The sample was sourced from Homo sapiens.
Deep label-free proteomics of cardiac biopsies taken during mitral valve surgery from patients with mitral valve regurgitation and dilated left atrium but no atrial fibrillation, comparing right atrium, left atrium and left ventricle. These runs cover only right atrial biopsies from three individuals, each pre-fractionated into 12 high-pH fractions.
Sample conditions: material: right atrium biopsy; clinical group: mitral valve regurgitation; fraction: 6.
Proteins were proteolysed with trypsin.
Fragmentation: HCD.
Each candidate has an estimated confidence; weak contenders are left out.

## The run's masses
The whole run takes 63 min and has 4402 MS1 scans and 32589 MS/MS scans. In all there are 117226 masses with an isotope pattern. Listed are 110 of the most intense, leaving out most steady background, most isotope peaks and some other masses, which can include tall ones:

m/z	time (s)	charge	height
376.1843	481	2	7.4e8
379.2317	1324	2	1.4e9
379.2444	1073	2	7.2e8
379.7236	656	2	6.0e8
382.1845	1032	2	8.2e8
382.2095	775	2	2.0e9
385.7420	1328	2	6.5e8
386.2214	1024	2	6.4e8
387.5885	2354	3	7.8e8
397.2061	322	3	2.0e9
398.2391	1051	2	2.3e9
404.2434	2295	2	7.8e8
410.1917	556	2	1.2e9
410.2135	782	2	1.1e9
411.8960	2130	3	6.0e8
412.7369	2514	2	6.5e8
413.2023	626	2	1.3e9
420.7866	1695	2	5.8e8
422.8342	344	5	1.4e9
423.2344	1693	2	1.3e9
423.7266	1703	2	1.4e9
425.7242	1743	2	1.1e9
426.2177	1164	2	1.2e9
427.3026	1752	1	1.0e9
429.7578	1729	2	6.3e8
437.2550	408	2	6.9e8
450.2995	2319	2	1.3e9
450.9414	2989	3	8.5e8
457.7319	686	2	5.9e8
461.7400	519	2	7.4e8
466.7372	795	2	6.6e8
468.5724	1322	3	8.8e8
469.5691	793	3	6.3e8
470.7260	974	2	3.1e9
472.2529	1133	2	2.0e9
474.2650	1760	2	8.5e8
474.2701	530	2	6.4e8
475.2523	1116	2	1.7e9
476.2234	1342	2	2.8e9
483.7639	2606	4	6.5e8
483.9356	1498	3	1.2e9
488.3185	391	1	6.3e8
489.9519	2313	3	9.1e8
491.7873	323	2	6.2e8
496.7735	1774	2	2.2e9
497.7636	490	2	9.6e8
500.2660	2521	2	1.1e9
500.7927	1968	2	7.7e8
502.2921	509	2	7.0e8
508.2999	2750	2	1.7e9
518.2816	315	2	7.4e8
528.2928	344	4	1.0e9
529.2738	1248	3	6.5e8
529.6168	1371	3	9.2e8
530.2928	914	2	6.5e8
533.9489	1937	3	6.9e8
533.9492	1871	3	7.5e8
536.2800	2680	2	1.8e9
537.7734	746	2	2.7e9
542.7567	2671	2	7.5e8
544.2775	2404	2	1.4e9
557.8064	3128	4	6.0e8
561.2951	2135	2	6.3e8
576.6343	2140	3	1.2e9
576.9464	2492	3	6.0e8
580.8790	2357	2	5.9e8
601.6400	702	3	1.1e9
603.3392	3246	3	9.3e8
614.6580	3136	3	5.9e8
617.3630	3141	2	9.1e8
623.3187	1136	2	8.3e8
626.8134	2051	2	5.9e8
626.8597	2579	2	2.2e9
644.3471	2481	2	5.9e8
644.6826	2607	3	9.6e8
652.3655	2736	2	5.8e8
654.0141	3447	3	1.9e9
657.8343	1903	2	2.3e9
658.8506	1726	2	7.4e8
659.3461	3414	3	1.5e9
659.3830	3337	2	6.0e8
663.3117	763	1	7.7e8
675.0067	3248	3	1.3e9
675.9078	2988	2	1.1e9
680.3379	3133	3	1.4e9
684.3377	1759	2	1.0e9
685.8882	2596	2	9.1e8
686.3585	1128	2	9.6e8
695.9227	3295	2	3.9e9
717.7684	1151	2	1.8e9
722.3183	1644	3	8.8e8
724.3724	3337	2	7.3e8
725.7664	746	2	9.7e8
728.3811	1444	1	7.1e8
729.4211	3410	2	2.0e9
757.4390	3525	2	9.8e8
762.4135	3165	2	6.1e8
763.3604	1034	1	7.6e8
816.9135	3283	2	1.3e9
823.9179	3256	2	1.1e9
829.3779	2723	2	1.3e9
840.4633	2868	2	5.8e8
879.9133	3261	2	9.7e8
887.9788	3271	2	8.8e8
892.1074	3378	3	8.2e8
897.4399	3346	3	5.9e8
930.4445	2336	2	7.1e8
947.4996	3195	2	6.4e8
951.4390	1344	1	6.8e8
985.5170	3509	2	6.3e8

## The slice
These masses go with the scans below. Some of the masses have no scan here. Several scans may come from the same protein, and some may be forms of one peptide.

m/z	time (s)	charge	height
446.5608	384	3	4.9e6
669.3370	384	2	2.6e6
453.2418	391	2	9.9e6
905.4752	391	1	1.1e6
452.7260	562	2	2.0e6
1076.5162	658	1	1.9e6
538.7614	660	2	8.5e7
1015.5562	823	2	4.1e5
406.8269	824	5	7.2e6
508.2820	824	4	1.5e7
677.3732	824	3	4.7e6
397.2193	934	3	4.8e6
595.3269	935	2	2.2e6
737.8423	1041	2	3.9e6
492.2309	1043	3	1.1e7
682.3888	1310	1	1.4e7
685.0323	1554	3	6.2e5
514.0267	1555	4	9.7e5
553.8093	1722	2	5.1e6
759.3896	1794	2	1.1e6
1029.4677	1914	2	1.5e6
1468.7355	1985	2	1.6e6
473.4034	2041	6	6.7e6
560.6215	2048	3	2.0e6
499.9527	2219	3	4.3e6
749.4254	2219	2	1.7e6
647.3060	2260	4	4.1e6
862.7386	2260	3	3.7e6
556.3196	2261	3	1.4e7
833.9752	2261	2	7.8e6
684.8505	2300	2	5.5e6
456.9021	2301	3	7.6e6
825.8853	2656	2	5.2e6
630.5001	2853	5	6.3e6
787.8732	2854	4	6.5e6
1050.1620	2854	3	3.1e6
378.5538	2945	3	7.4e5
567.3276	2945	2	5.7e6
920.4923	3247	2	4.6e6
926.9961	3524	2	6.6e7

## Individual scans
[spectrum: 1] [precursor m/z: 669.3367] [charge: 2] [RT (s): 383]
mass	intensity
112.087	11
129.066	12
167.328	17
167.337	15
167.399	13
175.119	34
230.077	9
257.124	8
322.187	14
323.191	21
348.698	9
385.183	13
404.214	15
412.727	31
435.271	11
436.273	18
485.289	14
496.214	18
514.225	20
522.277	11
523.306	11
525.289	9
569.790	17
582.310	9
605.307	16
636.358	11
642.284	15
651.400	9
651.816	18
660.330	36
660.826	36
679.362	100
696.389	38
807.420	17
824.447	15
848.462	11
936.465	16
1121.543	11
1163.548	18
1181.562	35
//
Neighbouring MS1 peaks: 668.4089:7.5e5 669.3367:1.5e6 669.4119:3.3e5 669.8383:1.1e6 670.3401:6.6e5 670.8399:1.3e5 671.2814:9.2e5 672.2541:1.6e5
Interpreted peaks:
175.119 → y1 +R
696.389 → y7
348.698 → y7 2+
824.447 → y8 +Q
412.727 → y8 2+
569.790 → y12 2+
605.307 → y13 2+ +A
129.066 → b2 +GA
257.124 → b4 +AG
385.183 → b6 +GA
514.225 → b7 +E
642.284 → b8 +Q
1163.548 → b14
525.289 → y5-NH3
582.310 → y6-NH3
679.362 → y7-NH3
807.420 → y8-NH3
404.214 → y8-NH3 2+
936.465 → y9-NH3
1121.543 → y12-NH3
496.214 → b7-H2O
660.330 → p-H2O 2+
660.826 → p-NH3 2+
522.277 → internal-PGPGGR
112.087 → imm. R-NH3
Ranking:
* GAAGGAEQPGPGGRR: 99%

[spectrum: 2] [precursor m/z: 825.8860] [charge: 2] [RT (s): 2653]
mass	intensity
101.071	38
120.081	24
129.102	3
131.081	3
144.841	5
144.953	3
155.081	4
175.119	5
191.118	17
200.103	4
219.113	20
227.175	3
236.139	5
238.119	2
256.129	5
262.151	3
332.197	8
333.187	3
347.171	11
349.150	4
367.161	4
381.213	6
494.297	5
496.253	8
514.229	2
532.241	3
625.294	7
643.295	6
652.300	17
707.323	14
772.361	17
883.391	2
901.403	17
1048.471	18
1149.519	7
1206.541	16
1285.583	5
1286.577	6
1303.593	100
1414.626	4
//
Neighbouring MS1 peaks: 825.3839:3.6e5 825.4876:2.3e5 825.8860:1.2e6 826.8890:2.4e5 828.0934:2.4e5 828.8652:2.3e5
Interpreted peaks: nothing assigned
Ranking: none found

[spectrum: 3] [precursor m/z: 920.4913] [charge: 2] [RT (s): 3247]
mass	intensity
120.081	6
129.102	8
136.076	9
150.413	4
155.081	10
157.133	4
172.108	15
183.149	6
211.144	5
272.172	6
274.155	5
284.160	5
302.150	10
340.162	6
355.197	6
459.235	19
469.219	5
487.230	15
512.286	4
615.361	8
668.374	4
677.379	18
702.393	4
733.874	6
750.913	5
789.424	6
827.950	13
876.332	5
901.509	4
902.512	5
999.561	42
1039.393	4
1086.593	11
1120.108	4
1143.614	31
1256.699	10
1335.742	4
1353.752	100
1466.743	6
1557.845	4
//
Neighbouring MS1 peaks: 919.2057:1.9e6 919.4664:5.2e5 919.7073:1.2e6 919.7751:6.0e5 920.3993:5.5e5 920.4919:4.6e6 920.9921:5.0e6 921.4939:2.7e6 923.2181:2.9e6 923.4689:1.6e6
Interpreted peaks:
272.172 → y2 +PR
615.361 → y5 +PVF
702.393 → y6 +S
789.424 → y7 +S
902.512 → y8 +L
999.561 → y9 +P
1086.593 → y10 +S
1143.614 → y11 +G
1256.699 → y12 +L
1353.752 → y13 +P
677.379 → y13 2+
750.913 → y14 2+ +F
1557.845 → y15 +G
827.950 → y16 2+ +P
340.162 → b5
487.230 → b6 +F
1335.742 → y13-H2O
668.374 → y13-H2O 2+
469.219 → b6-H2O
459.235 → a6
155.081 → internal-PG
183.149 → internal-PL-CO
211.144 → internal-PL
284.160 → internal-SPV
302.150 → internal-PGF
355.197 → internal-PLGS
512.286 → internal-PGFPL
120.081 → imm. F
Ranking:
* GGAPGFPLGSPLSSPVFPR: 99%

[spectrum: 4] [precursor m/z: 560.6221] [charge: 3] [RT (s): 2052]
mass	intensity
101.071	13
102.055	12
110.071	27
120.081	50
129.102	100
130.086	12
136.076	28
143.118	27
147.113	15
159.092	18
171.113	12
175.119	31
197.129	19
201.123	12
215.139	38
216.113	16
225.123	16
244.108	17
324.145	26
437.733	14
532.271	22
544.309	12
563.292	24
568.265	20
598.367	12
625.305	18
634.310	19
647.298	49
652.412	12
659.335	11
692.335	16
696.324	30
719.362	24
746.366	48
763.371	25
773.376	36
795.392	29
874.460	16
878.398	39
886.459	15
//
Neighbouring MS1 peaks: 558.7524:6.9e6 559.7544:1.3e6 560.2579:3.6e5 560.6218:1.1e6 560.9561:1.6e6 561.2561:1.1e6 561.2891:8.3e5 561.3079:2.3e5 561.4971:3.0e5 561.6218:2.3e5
Interpreted peaks:
175.119 → y1 +R
532.271 → y4 +EVE
647.298 → y5 +N[+0.9840]
746.366 → y6 +V
874.460 → y7 +K
437.733 → y7 2+
634.310 → y10 2+ +ETY
719.362 → y12 2+ +GL
625.305 → y10-H2O 2+
225.123 → b2-H2O
102.055 → a1
215.139 → a2
136.076 → imm. Y
Ranking:
* ELGLETYKVN[+0.9840]EVER: 99%

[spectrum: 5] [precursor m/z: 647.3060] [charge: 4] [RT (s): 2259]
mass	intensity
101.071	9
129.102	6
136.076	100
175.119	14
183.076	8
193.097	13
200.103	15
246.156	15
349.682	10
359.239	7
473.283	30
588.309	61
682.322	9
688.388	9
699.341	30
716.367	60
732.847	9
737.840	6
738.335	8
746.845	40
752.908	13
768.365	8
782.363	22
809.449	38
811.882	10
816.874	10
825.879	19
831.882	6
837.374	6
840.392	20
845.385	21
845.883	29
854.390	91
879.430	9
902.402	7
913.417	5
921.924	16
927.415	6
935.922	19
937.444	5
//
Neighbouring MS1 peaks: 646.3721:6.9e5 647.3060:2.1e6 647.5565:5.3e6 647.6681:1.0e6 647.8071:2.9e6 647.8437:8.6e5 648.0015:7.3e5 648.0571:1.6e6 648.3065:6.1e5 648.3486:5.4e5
Interpreted peaks:
175.119 → y1 +R
246.156 → y2 +A
359.239 → y3 +I
473.283 → y4 +N
588.309 → y5 +D
716.367 → y6 +Q
879.430 → y7 +Y
902.402 → b7
682.322 → b11 2+
746.845 → b12 2+ +E
782.363 → b13 2+ +A
825.879 → b14 2+ +S
854.390 → b15 2+ +G
935.922 → b16 2+ +Y
699.341 → y6-NH3
349.682 → y6-H2O 2+
737.840 → b12-H2O 2+
738.335 → b12-NH3 2+
816.874 → b14-H2O 2+
845.385 → b15-H2O 2+
845.883 → b15-NH3 2+
927.415 → b16-NH3 2+
101.071 → a1
136.076 → imm. Y
Ranking:
* QMRELEDRFASEASGYQDNIAR: 99%

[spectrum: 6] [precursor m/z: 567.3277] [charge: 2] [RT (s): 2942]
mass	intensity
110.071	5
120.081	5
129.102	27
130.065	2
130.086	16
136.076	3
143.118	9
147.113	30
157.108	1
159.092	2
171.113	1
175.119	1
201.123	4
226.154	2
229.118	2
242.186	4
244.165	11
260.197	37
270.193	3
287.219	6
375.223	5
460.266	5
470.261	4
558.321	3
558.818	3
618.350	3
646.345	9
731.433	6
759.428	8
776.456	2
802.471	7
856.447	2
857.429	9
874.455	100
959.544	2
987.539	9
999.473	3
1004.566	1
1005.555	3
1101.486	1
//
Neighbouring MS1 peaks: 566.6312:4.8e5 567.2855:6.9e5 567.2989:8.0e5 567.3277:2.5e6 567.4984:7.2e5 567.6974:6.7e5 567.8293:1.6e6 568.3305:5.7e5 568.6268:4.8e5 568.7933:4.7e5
Interpreted peaks:
147.113 → y1 +K
260.197 → y2 +L
375.223 → y3 +D
270.193 → b2 +RL
460.266 → b3 +W[+3.9949]
646.345 → b4 +W
759.428 → b5 +L
874.455 → b6 +D
987.539 → b7 +L
129.102 → y1-H2O
130.086 → y1-NH3
242.186 → y2-H2O
856.447 → b6-H2O
857.429 → b6-NH3
618.350 → a4
731.433 → a5
959.544 → a7
558.321 → p-H2O 2+
558.818 → p-NH3 2+
201.123 → internal-LD-CO
229.118 → internal-LD
159.092 → imm. W
Ranking:
* RLW[+3.9949]WLDLK: 90%

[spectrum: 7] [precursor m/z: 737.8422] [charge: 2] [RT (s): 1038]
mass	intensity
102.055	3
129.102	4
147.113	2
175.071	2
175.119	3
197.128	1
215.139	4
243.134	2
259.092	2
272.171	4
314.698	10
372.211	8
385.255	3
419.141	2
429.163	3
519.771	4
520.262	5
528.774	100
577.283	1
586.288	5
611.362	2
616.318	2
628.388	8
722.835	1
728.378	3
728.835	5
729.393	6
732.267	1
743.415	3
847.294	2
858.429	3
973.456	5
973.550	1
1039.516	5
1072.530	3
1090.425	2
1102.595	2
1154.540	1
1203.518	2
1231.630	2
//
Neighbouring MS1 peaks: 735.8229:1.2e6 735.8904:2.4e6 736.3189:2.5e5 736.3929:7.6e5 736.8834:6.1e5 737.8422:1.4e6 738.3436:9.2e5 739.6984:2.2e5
Interpreted peaks:
175.119 → y1 +R
272.171 → y2 +P
385.255 → y3 +L
628.388 → y5 +SR
743.415 → y6 +D
372.211 → y6 2+
528.774 → y9 2+ +PTD
586.288 → y10 2+ +D
175.071 → b2 +SS
419.141 → b4 +ED
732.267 → b7 +PTD
847.294 → b8 +D
1090.425 → b10 +SR
1203.518 → b11 +L
611.362 → y5-NH3
1039.516 → y9-NH3
519.771 → y9-H2O 2+
520.262 → y9-NH3 2+
1154.540 → y10-NH3
577.283 → y10-H2O 2+
728.835 → p-H2O 2+
429.163 → internal-SEDP
102.055 → imm. E
Ranking:
* SSEDPTDDSRLPR: 99%

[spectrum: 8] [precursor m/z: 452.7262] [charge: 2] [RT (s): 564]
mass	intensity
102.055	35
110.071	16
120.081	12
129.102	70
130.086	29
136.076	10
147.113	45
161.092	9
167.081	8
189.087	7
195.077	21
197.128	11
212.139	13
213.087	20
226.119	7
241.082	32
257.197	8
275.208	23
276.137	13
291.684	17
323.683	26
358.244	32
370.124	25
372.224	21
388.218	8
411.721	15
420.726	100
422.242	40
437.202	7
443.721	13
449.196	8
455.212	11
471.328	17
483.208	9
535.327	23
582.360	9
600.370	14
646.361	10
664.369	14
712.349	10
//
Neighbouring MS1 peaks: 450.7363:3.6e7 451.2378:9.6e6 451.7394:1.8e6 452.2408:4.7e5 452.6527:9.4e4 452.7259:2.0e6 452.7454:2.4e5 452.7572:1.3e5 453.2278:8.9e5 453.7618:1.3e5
Interpreted peaks:
147.113 → y1 +K
275.208 → y2 +K
422.242 → y3 +M[+15.9949]
535.327 → y4 +I
664.369 → y5 +E
241.082 → b2 +[-17.0265]-QE
370.124 → b3 +E
483.208 → b4 +I
129.102 → y1-H2O
130.086 → y1-NH3
257.197 → y2-H2O
358.244 → y3-CH4SO
471.328 → y4-CH4SO
600.370 → y5-CH4SO
646.361 → y5-H2O
323.683 → y5-H2O 2+
213.087 → a2
455.212 → a4
420.726 → p-CH4SO 2+
443.721 → p-H2O 2+
102.055 → imm. E
Ranking:
* [-17.0265]-QEEIM[+15.9949]KK: 99%

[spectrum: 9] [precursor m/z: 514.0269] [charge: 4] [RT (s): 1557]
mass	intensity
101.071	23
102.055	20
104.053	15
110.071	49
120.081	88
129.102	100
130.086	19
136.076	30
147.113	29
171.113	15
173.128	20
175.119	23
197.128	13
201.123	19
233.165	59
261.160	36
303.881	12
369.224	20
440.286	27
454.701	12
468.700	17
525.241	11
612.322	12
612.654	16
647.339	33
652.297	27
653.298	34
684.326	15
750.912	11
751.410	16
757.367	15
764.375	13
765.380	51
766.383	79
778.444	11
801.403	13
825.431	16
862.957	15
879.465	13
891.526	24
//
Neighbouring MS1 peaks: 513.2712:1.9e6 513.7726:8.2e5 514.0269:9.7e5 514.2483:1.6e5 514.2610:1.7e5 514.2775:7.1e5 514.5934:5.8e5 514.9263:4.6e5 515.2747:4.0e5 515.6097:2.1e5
Interpreted peaks:
147.113 → y1 +K
778.444 → y6
891.526 → y7 +I
750.912 → y13 2+
862.957 → y15 2+ +SH
647.339 → y17 3+ +SQ
201.123 → b2 +LS
525.241 → b10 2+
129.102 → y1-H2O
130.086 → y1-NH3
173.128 → a2
101.071 → imm. Q
102.055 → imm. E
110.071 → imm. H
120.081 → imm. F
751.410 → y13 2+ isotope
Ranking:
* LSQSHSNTGHIINKLFEK: 90%

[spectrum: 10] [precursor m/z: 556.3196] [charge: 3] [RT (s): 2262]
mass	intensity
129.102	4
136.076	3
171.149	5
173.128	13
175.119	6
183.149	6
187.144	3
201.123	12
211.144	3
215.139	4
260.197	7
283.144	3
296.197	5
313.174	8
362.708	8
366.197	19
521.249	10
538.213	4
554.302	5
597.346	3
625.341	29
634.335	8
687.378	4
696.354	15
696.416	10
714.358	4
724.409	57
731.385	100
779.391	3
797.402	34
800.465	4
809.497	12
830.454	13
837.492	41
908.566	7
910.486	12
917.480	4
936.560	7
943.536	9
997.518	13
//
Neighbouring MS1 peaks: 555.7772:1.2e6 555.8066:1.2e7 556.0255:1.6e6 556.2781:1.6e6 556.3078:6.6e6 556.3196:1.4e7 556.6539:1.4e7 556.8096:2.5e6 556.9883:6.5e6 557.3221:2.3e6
Interpreted peaks:
175.119 → y1 +R
521.249 → y4 +C[+57.0215]SV
634.335 → y5 +L
731.385 → y6 +P
366.197 → y6 2+
830.454 → y7 +V
943.536 → y8 +L
554.302 → b6
625.341 → b7 +A
313.174 → b7 2+
724.409 → b8 +V
362.708 → b8 2+
837.492 → b9 +L
936.560 → b10 +V
714.358 → y6-NH3
597.346 → a7
696.416 → a8
809.497 → a9
908.566 → a10
183.149 → internal-PL-CO
211.144 → internal-PL
Ranking:
* ARPASAAVLVPLC[+57.0215]SVR: 99%
Likely also present: LSITGTYDLK [z=2] - b2 201.123, y2 260.197, y6 696.354, y7 797.402, y8 910.486, y9 997.518

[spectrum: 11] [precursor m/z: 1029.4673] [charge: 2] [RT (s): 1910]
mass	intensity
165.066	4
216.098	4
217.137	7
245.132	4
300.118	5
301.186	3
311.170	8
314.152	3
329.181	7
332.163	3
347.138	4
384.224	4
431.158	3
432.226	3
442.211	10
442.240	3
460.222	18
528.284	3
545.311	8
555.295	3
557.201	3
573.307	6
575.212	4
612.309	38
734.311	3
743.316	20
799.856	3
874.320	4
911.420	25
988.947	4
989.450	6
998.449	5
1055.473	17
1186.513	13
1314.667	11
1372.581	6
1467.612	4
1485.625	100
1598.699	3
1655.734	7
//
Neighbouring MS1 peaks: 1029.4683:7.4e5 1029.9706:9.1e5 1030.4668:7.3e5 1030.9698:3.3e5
Interpreted peaks:
442.240 → y4
612.309 → y6 +P[+15.9949]G
911.420 → y9 +P[+15.9949]GE
998.449 → y10 +S
1055.473 → y11 +G
1186.513 → y12 +M
1372.581 → y14 +GE
1485.625 → y15 +P[+15.9949]
743.316 → y15 2+
1598.699 → y16 +L
799.856 → y16 2+
1655.734 → y17 +G
245.132 → b2 +MI
332.163 → b3 +S
460.222 → b5 +AG
573.307 → b6 +L
1467.612 → y15-H2O
734.311 → y15-H2O 2+
314.152 → b3-H2O
442.211 → b5-H2O
555.295 → b6-H2O
217.137 → a2
432.226 → a5
545.311 → a6
216.098 → internal-SAG
300.118 → internal-P[+15.9949]GE
329.181 → internal-ISAG
431.158 → internal-P[+15.9949]GEM
575.212 → internal-P[+15.9949]GEMGS
Ranking:
* MISAGLP[+15.9949]GEMGSP[+15.9949]GEP[+15.9949]GPP[+15.9949]GR: 70%
* something else: 30%

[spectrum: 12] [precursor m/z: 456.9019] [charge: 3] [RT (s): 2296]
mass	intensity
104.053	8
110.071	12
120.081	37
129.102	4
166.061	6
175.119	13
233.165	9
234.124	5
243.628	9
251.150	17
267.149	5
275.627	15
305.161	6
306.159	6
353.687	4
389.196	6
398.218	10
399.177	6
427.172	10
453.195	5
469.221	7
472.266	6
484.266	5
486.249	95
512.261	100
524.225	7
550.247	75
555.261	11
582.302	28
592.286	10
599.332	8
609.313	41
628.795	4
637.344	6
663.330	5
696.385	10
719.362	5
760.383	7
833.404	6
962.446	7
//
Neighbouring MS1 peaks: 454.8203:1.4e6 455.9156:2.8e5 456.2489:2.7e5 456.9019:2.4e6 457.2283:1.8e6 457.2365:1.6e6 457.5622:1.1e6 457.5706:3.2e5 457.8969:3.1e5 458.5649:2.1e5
Interpreted peaks:
175.119 → y1 +R
306.159 → y2 +M
453.195 → y3 +M[+15.9949]
550.247 → y4 +P
275.627 → y4 2+
663.330 → y5 +L
760.383 → y6 +P
486.249 → y8 2+ +NP
251.150 → b2 +IH
398.218 → b3 +F
512.261 → b4 +N
609.313 → b5 +P
305.161 → b5 2+
353.687 → b6 2+ +P
389.196 → y3-CH4SO
243.628 → y4-CH4SO 2+
599.332 → y5-CH4SO
696.385 → y6-CH4SO
592.286 → b5-NH3
484.266 → a4
399.177 → internal-HFN
104.053 → imm. M
110.071 → imm. H
120.081 → imm. F
Ranking:
* IHFNPPLPM[+15.9949]MR: 90%
* IHFNPPLPMM[+15.9949]R: 10%

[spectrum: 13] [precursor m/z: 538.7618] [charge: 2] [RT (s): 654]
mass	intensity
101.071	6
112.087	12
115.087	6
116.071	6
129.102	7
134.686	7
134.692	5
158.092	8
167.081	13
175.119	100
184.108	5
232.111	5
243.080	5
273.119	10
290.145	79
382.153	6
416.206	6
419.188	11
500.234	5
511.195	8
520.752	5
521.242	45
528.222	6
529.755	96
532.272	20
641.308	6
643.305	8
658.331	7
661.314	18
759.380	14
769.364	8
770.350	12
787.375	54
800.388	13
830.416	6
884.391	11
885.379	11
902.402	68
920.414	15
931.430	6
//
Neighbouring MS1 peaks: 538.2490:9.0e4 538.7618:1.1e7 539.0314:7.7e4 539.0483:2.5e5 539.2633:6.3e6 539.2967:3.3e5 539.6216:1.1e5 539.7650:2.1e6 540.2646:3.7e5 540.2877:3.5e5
Interpreted peaks:
175.119 → y1 +R
290.145 → y2 +D
419.188 → y3 +E
532.272 → y4 +L
661.314 → y5 +E
416.206 → b3 +QMR
658.331 → b5 +EL
787.375 → b6 +E
902.402 → b7 +D
158.092 → y1-NH3
273.119 → y2-NH3
643.305 → y5-H2O
800.388 → y6-NH3
931.430 → y7-NH3
243.080 → b2-NH3
528.222 → b4-NH3
641.308 → b5-NH3
769.364 → b6-H2O
770.350 → b6-NH3
884.391 → b7-H2O
885.379 → b7-NH3
101.071 → a1
232.111 → a2
759.380 → a6
529.755 → p-H2O 2+
112.087 → imm. R-NH3
Ranking:
* QMRELEDR: 99%

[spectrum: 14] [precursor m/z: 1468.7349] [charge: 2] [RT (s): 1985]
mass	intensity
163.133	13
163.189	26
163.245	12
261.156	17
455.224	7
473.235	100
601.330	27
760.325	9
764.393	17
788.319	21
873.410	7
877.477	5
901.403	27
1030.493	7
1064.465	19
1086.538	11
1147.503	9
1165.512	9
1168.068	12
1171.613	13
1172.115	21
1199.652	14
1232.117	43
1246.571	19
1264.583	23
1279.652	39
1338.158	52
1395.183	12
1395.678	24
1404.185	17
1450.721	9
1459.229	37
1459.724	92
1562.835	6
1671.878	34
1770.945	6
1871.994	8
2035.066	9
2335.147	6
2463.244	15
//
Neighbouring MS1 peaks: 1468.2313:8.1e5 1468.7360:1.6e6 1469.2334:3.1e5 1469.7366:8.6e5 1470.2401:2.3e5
Interpreted peaks:
261.156 → y2 +NK
473.235 → y4 +PN[+0.9840]
601.330 → y5 +K
764.393 → y6 +Y
877.477 → y7 +I
1671.878 → y14
1770.945 → y15 +V
1871.994 → y16 +T
2035.066 → y17 +Y
1171.613 → y20 2+ +GHL
1279.652 → y22 2+ +SE
788.319 → b7
901.403 → b8 +L
1064.465 → b9 +Y
1165.512 → b10 +T
1264.583 → b11 +V
1086.538 → b19 2+
2335.147 → b20 +Y
1168.068 → b20 2+
2463.244 → b21 +K
1232.117 → b21 2+
1338.158 → b23 2+ +PN[+0.9840]
1395.183 → b24 2+ +N
455.224 → y4-H2O
1147.503 → b10-H2O
1246.571 → b11-H2O
760.325 → a7
873.410 → a8
1459.229 → p-H2O 2+
1459.724 → p-NH3 2+
1172.115 → y20 2+ isotope
1395.678 → b24 2+ isotope
Ranking:
* YVDSEGHLYTVPIREQGNIYKPN[+0.9840]NK with an M+1 precursor: 90%

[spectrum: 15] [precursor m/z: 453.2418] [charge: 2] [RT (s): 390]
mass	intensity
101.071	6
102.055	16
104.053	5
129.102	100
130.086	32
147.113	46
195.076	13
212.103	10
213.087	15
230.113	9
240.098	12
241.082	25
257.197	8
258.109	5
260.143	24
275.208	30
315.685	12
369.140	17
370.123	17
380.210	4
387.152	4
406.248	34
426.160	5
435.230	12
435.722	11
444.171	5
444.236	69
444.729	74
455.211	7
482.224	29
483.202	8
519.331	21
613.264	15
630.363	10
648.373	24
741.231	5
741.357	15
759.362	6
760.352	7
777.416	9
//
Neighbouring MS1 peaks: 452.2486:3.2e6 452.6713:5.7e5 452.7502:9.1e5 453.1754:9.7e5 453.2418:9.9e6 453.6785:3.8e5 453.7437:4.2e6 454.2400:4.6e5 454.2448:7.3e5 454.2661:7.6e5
Interpreted peaks:
147.113 → y1 +K
275.208 → y2 +K
406.248 → y3 +M
519.331 → y4 +I
648.373 → y5 +E
777.416 → y6 +E
258.109 → b2 +QE
387.152 → b3 +E
129.102 → y1-H2O
130.086 → y1-NH3
257.197 → y2-H2O
630.363 → y5-H2O
315.685 → y5-H2O 2+
380.210 → y6-H2O 2+
240.098 → b2-H2O
241.082 → b2-NH3
369.140 → b3-H2O
370.123 → b3-NH3
482.224 → b4-H2O
613.264 → b5-H2O
741.357 → b6-H2O
101.071 → a1
230.113 → a2
444.236 → p-H2O 2+
444.729 → p-NH3 2+
260.143 → internal-MK
102.055 → imm. E
104.053 → imm. M
Ranking:
* QEEIMKK: 99%

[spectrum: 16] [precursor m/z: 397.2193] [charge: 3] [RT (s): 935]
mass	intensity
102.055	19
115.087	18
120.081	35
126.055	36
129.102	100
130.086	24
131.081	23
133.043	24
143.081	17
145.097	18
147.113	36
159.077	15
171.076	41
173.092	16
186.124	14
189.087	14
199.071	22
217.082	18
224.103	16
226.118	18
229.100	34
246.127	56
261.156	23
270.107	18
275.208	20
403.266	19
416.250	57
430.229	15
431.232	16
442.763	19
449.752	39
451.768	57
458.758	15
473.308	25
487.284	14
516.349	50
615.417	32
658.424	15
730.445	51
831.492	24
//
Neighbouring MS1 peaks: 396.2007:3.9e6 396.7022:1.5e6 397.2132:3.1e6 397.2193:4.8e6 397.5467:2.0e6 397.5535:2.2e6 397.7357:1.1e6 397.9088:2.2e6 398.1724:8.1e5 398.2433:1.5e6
Interpreted peaks:
147.113 → y1 +K
275.208 → y2 +K
403.266 → y3 +Q
516.349 → y4 +L
615.417 → y5 +V
730.445 → y6 +D
831.492 → y7 +T
416.250 → y7 2+
451.768 → y8 2+ +A
487.284 → y9 2+ +A
217.082 → b2 +ES
129.102 → y1-H2O
130.086 → y1-NH3
442.763 → y8-H2O 2+
199.071 → b2-H2O
270.107 → b3-H2O
102.055 → a1
189.087 → a2
115.087 → internal-AA-CO
131.081 → internal-SA-CO
143.081 → internal-AA
145.097 → internal-AT-CO
159.077 → internal-SA
173.092 → internal-AT
Ranking:
* ESAATDVLQKK: 99%

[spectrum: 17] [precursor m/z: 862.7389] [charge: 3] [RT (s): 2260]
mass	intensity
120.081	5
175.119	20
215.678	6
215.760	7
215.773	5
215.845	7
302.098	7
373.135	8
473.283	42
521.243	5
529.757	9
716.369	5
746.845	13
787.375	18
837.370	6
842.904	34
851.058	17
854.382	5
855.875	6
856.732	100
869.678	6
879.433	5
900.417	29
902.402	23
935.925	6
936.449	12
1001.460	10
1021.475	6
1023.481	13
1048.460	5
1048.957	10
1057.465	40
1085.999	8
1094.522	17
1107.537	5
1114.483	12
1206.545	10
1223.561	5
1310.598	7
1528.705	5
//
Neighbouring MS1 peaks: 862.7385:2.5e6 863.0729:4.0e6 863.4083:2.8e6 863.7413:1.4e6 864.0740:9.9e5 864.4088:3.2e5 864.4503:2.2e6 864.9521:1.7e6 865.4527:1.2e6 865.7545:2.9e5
The same neutral mass as scan 5, at another charge and at about the same time. Shared peaks include scan 5's b7, b12 2+, b15 2+, b16 2+, y1, y4, y6 and y7.
Interpreted peaks:
175.119 → y1 +R
473.283 → y4 +NIA
716.369 → y6 +QD
879.433 → y7 +Y
936.449 → y8 +G
1023.481 → y9 +S
1094.522 → y10 +A
1223.561 → y11 +E
1310.598 → y12 +S
1528.705 → y14 +FA
842.904 → y15 2+ +R
900.417 → y16 2+ +D
1021.475 → y18 2+ +LE
1085.999 → y19 2+ +E
787.375 → b6
902.402 → b7 +D
529.757 → b8 2+ +R
746.845 → b12 2+
854.382 → b15 2+ +ASG
935.925 → b16 2+ +Y
1057.465 → b18 2+ +QD
1114.483 → b19 2+ +N
1206.545 → b21 2+ +IA
521.243 → b8-NH3 2+
1048.460 → b18-H2O 2+
1048.957 → b18-NH3 2+
856.732 → p-H2O 3+
120.081 → imm. F
Ranking:
* QMRELEDRFASEASGYQDNIAR: 99%

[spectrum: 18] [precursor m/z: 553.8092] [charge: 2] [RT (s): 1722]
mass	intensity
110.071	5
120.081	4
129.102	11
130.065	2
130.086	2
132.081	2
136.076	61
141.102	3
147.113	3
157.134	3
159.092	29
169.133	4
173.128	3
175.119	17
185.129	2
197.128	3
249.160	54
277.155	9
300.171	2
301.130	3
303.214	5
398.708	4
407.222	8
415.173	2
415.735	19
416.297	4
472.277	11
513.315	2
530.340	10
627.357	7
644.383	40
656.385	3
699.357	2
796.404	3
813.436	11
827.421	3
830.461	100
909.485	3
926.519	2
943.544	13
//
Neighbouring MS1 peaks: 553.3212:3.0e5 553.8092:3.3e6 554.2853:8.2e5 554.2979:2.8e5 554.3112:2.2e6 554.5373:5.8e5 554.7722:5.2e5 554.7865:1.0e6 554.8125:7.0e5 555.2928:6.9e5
Interpreted peaks:
175.119 → y1 +R
303.214 → y2 +K
416.297 → y3 +I
530.340 → y4 +N
644.383 → y5 +N
830.461 → y6 +W
415.735 → y6 2+
943.544 → y7 +L
472.277 → y7 2+
277.155 → b2 +YL
513.315 → y4-NH3
627.357 → y5-NH3
813.436 → y6-NH3
407.222 → y6-NH3 2+
926.519 → y7-NH3
249.160 → a2
300.171 → internal-LW
301.130 → internal-WN
415.173 → internal-WNN
136.076 → imm. Y
159.092 → imm. W
Ranking:
* YLWNNIKR: 99%

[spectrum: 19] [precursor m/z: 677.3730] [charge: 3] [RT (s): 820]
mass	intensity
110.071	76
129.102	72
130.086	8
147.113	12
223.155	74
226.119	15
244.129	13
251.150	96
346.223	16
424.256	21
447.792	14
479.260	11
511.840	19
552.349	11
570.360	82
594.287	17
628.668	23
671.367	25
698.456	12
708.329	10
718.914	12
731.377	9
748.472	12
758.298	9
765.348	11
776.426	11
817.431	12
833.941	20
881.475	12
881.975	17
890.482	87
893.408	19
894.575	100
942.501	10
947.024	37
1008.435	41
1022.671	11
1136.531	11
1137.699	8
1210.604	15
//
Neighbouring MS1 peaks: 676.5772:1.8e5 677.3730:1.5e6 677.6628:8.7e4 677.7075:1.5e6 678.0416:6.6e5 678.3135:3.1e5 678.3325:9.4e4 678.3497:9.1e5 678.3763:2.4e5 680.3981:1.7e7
Interpreted peaks:
147.113 → y1 +K
570.360 → y5
698.456 → y6 +K
894.575 → y8 +PV
447.792 → y8 2+
1022.671 → y9 +K
511.840 → y9 2+
1137.699 → y10 +D
718.914 → y13 2+ +NGQ
776.426 → y14 2+ +D
833.941 → y15 2+ +D
890.482 → y16 2+ +L
947.024 → y17 2+ +L
251.150 → b2 +HL
479.260 → b4 +LD
594.287 → b5 +D
708.329 → b6 +N
765.348 → b7 +G
893.408 → b8 +Q
1008.435 → b9 +D
1136.531 → b10 +K
942.501 → b17 2+
129.102 → y1-H2O
130.086 → y1-NH3
552.349 → y5-H2O
881.475 → y16-H2O 2+
881.975 → y16-NH3 2+
346.223 → b3-H2O
223.155 → a2
671.367 → p-H2O 3+
244.129 → internal-DK
424.256 → internal-KPPT
110.071 → imm. H
Ranking:
* HLLDDNGQDKPVKPPTKK: 99%

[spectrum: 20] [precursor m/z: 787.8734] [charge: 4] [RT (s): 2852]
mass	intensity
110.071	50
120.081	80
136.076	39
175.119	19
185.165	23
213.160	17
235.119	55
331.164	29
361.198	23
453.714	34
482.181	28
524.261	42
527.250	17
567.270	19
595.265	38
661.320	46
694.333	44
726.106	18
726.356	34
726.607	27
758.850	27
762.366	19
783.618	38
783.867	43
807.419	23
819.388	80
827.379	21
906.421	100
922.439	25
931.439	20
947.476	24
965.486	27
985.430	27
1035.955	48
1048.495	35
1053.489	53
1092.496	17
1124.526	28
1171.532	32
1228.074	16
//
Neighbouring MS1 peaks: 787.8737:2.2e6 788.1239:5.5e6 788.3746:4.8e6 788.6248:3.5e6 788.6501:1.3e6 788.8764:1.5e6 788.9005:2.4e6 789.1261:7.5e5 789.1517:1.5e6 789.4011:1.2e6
Interpreted peaks:
175.119 → y1 +R
361.198 → y2 +W
524.261 → y3 +Y
661.320 → y4 +H
331.164 → y4 2+
762.366 → y5 +T
819.388 → y6 +G
906.421 → y7 +S
453.714 → y7 2+
1053.489 → y8 +F
527.250 → y8 2+
1124.526 → y9 +A
758.850 → y13 2+
827.379 → y14 2+ +H
985.430 → y17 2+ +SDN
1035.955 → y18 2+ +T
1092.496 → y19 2+ +L
1171.532 → y21 2+ +SA
1228.074 → y22 2+ +L
726.106 → y26 4+
482.181 → b4
595.265 → b5 +L
694.333 → b6 +V
807.419 → b7 +L
965.486 → b9 +SA
931.439 → b18 2+
1048.495 → b20 2+ +YA
947.476 → b9-H2O
922.439 → b18-H2O 2+
567.270 → a5
783.618 → p-NH3 4+
185.165 → internal-LV-CO
213.160 → internal-LV
235.119 → internal-PH
110.071 → imm. H
120.081 → imm. F
136.076 → imm. Y
726.356 → y26 4+ isotope
726.607 → y26 4+ 2nd isotope
783.867 → p-NH3 4+ isotope
Ranking:
* C[+57.0215]SPHLVLSALTSDNHGATYAFSGTHYWR: 99%

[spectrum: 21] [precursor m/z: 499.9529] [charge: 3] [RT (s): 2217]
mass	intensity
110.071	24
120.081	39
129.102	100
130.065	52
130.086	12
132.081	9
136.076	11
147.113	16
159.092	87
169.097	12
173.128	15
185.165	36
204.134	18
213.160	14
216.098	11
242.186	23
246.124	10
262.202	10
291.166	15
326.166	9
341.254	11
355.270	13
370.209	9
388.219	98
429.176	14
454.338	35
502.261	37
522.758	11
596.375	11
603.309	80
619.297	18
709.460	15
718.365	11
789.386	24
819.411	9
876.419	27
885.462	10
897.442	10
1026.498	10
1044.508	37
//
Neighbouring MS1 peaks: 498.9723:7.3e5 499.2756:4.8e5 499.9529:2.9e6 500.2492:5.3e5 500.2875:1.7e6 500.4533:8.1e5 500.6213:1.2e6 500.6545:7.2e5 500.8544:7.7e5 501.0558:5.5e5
Interpreted peaks:
147.113 → y1 +K
204.134 → y2 +G
291.166 → y3 +S
388.219 → y4 +P
502.261 → y5 +N
603.309 → y6 +T
789.386 → y7 +W
876.419 → y8 +S
1044.508 → y10 +PA
522.758 → y10 2+
213.160 → b2 +VL
341.254 → b3 +K
454.338 → b4 +I
709.460 → b7 +PAS
129.102 → y1-H2O
130.086 → y1-NH3
370.209 → y4-H2O
1026.498 → y10-H2O
185.165 → a2
169.097 → internal-PA
216.098 → internal-TN
242.186 → internal-LK
355.270 → internal-LKI
159.092 → imm. W
Ranking:
* VLKIPASWTNPSGK: 99%

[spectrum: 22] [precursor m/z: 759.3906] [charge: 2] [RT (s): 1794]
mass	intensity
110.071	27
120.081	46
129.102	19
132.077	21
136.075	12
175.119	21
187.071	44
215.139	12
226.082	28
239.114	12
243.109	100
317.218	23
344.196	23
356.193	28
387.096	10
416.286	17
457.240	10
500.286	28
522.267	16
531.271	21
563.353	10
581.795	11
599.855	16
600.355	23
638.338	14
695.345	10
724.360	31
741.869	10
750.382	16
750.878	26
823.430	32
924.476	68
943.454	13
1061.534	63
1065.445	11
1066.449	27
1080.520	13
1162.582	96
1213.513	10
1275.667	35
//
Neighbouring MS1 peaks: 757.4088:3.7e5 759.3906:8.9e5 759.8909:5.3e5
Interpreted peaks:
175.119 → y1 +R
724.360 → y6
823.430 → y7 +V
924.476 → y8 +T
1061.534 → y9 +H
531.271 → y9 2+
1162.582 → y10 +T
581.795 → y10 2+
1275.667 → y11 +I
638.338 → y11 2+
243.109 → b2 +NQ
356.193 → b3 +I
457.240 → b4 +T
695.345 → b6 +HT
522.267 → y9-H2O 2+
226.082 → b2-NH3
750.382 → p-H2O 2+
750.878 → p-NH3 2+
215.139 → internal-IT
239.114 → internal-TH
110.071 → imm. H
120.081 → imm. F
Ranking:
* NQITHTVSVFSER: 99%

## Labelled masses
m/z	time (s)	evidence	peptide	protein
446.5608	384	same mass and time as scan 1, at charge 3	GAAGGAEQPGPGGRR	PCYT2
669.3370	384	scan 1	GAAGGAEQPGPGGRR	PCYT2
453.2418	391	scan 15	QEEIMKK	CAVIN4
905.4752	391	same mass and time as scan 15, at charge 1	QEEIMKK	CAVIN4
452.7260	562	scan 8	[-17.0265]-QEEIM[+15.9949]KK	CAVIN4
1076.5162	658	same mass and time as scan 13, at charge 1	QMRELEDR	DES
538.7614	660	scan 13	QMRELEDR	DES
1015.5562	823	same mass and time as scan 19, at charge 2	HLLDDNGQDKPVKPPTKK	CAST
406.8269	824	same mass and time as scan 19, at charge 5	HLLDDNGQDKPVKPPTKK	CAST
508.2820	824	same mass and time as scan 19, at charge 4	HLLDDNGQDKPVKPPTKK	CAST
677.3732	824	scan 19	HLLDDNGQDKPVKPPTKK	CAST
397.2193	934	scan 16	ESAATDVLQKK	DNAJC11
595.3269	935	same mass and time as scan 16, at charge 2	ESAATDVLQKK	DNAJC11
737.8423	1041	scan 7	SSEDPTDDSRLPR	OPTN
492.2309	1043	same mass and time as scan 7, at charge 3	SSEDPTDDSRLPR	OPTN
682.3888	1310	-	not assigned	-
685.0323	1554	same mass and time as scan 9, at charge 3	LSQSHSNTGHIINKLFEK	CAVIN4
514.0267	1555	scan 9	LSQSHSNTGHIINKLFEK	CAVIN4
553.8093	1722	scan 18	YLWNNIKR	CAPNS1
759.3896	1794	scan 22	NQITHTVSVFSER	COL6A6
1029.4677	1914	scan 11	MISAGLP[+15.9949]GEMGSP[+15.9949]GEP[+15.9949]GPP[+15.9949]GR (uncertain)	COL6A6, if the peptide is right
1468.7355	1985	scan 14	YVDSEGHLYTVPIREQGNIYKPN[+0.9840]NK with an M+1 precursor	CAV1
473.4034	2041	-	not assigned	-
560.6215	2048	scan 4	ELGLETYKVN[+0.9840]EVER	MAOB
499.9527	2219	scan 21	VLKIPASWTNPSGK	TPP2
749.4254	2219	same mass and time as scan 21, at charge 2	VLKIPASWTNPSGK	TPP2
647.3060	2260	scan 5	QMRELEDRFASEASGYQDNIAR	DES
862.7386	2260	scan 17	QMRELEDRFASEASGYQDNIAR	DES
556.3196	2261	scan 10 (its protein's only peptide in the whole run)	ARPASAAVLVPLC[+57.0215]SVR	NUDT8 (rests on one peptide)
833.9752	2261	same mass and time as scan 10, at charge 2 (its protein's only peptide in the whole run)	ARPASAAVLVPLC[+57.0215]SVR	NUDT8 (rests on one peptide)
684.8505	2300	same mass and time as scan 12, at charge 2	IHFNPPLPM[+15.9949]MR (site uncertain)	MAOB
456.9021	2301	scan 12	IHFNPPLPM[+15.9949]MR (site uncertain)	MAOB
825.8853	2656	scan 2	not assigned	-
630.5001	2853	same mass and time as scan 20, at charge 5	C[+57.0215]SPHLVLSALTSDNHGATYAFSGTHYWR	HPX
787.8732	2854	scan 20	C[+57.0215]SPHLVLSALTSDNHGATYAFSGTHYWR	HPX
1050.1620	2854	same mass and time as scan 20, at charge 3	C[+57.0215]SPHLVLSALTSDNHGATYAFSGTHYWR	HPX
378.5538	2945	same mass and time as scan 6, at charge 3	RLW[+3.9949]WLDLK	HPX
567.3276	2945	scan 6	RLW[+3.9949]WLDLK	HPX
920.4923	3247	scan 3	GGAPGFPLGSPLSSPVFPR	DES
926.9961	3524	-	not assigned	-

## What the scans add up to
- Scans 3, 5, 13 and 17: 3 peptides of Desmin (DES, P17661). These scans cover residues 19-37 and 348-369 of its 470 residues.
- Scans 4 and 12: 2 peptides of Amine oxidase [flavin-containing] B (MAOB, P27338). These scans cover residues 74-87 and 272-282 of its 520 residues.
- Scans 6 and 20: 2 peptides of Hemopexin (HPX, P02790). These scans cover residues 257-284 and 379-386 of its 462 residues.
- Scans 8, 9 and 15: 2 peptides of Caveolae-associated protein 4 (CAVIN4, Q5BKX8). These scans cover residues 75-92 and 121-127 of its 364 residues.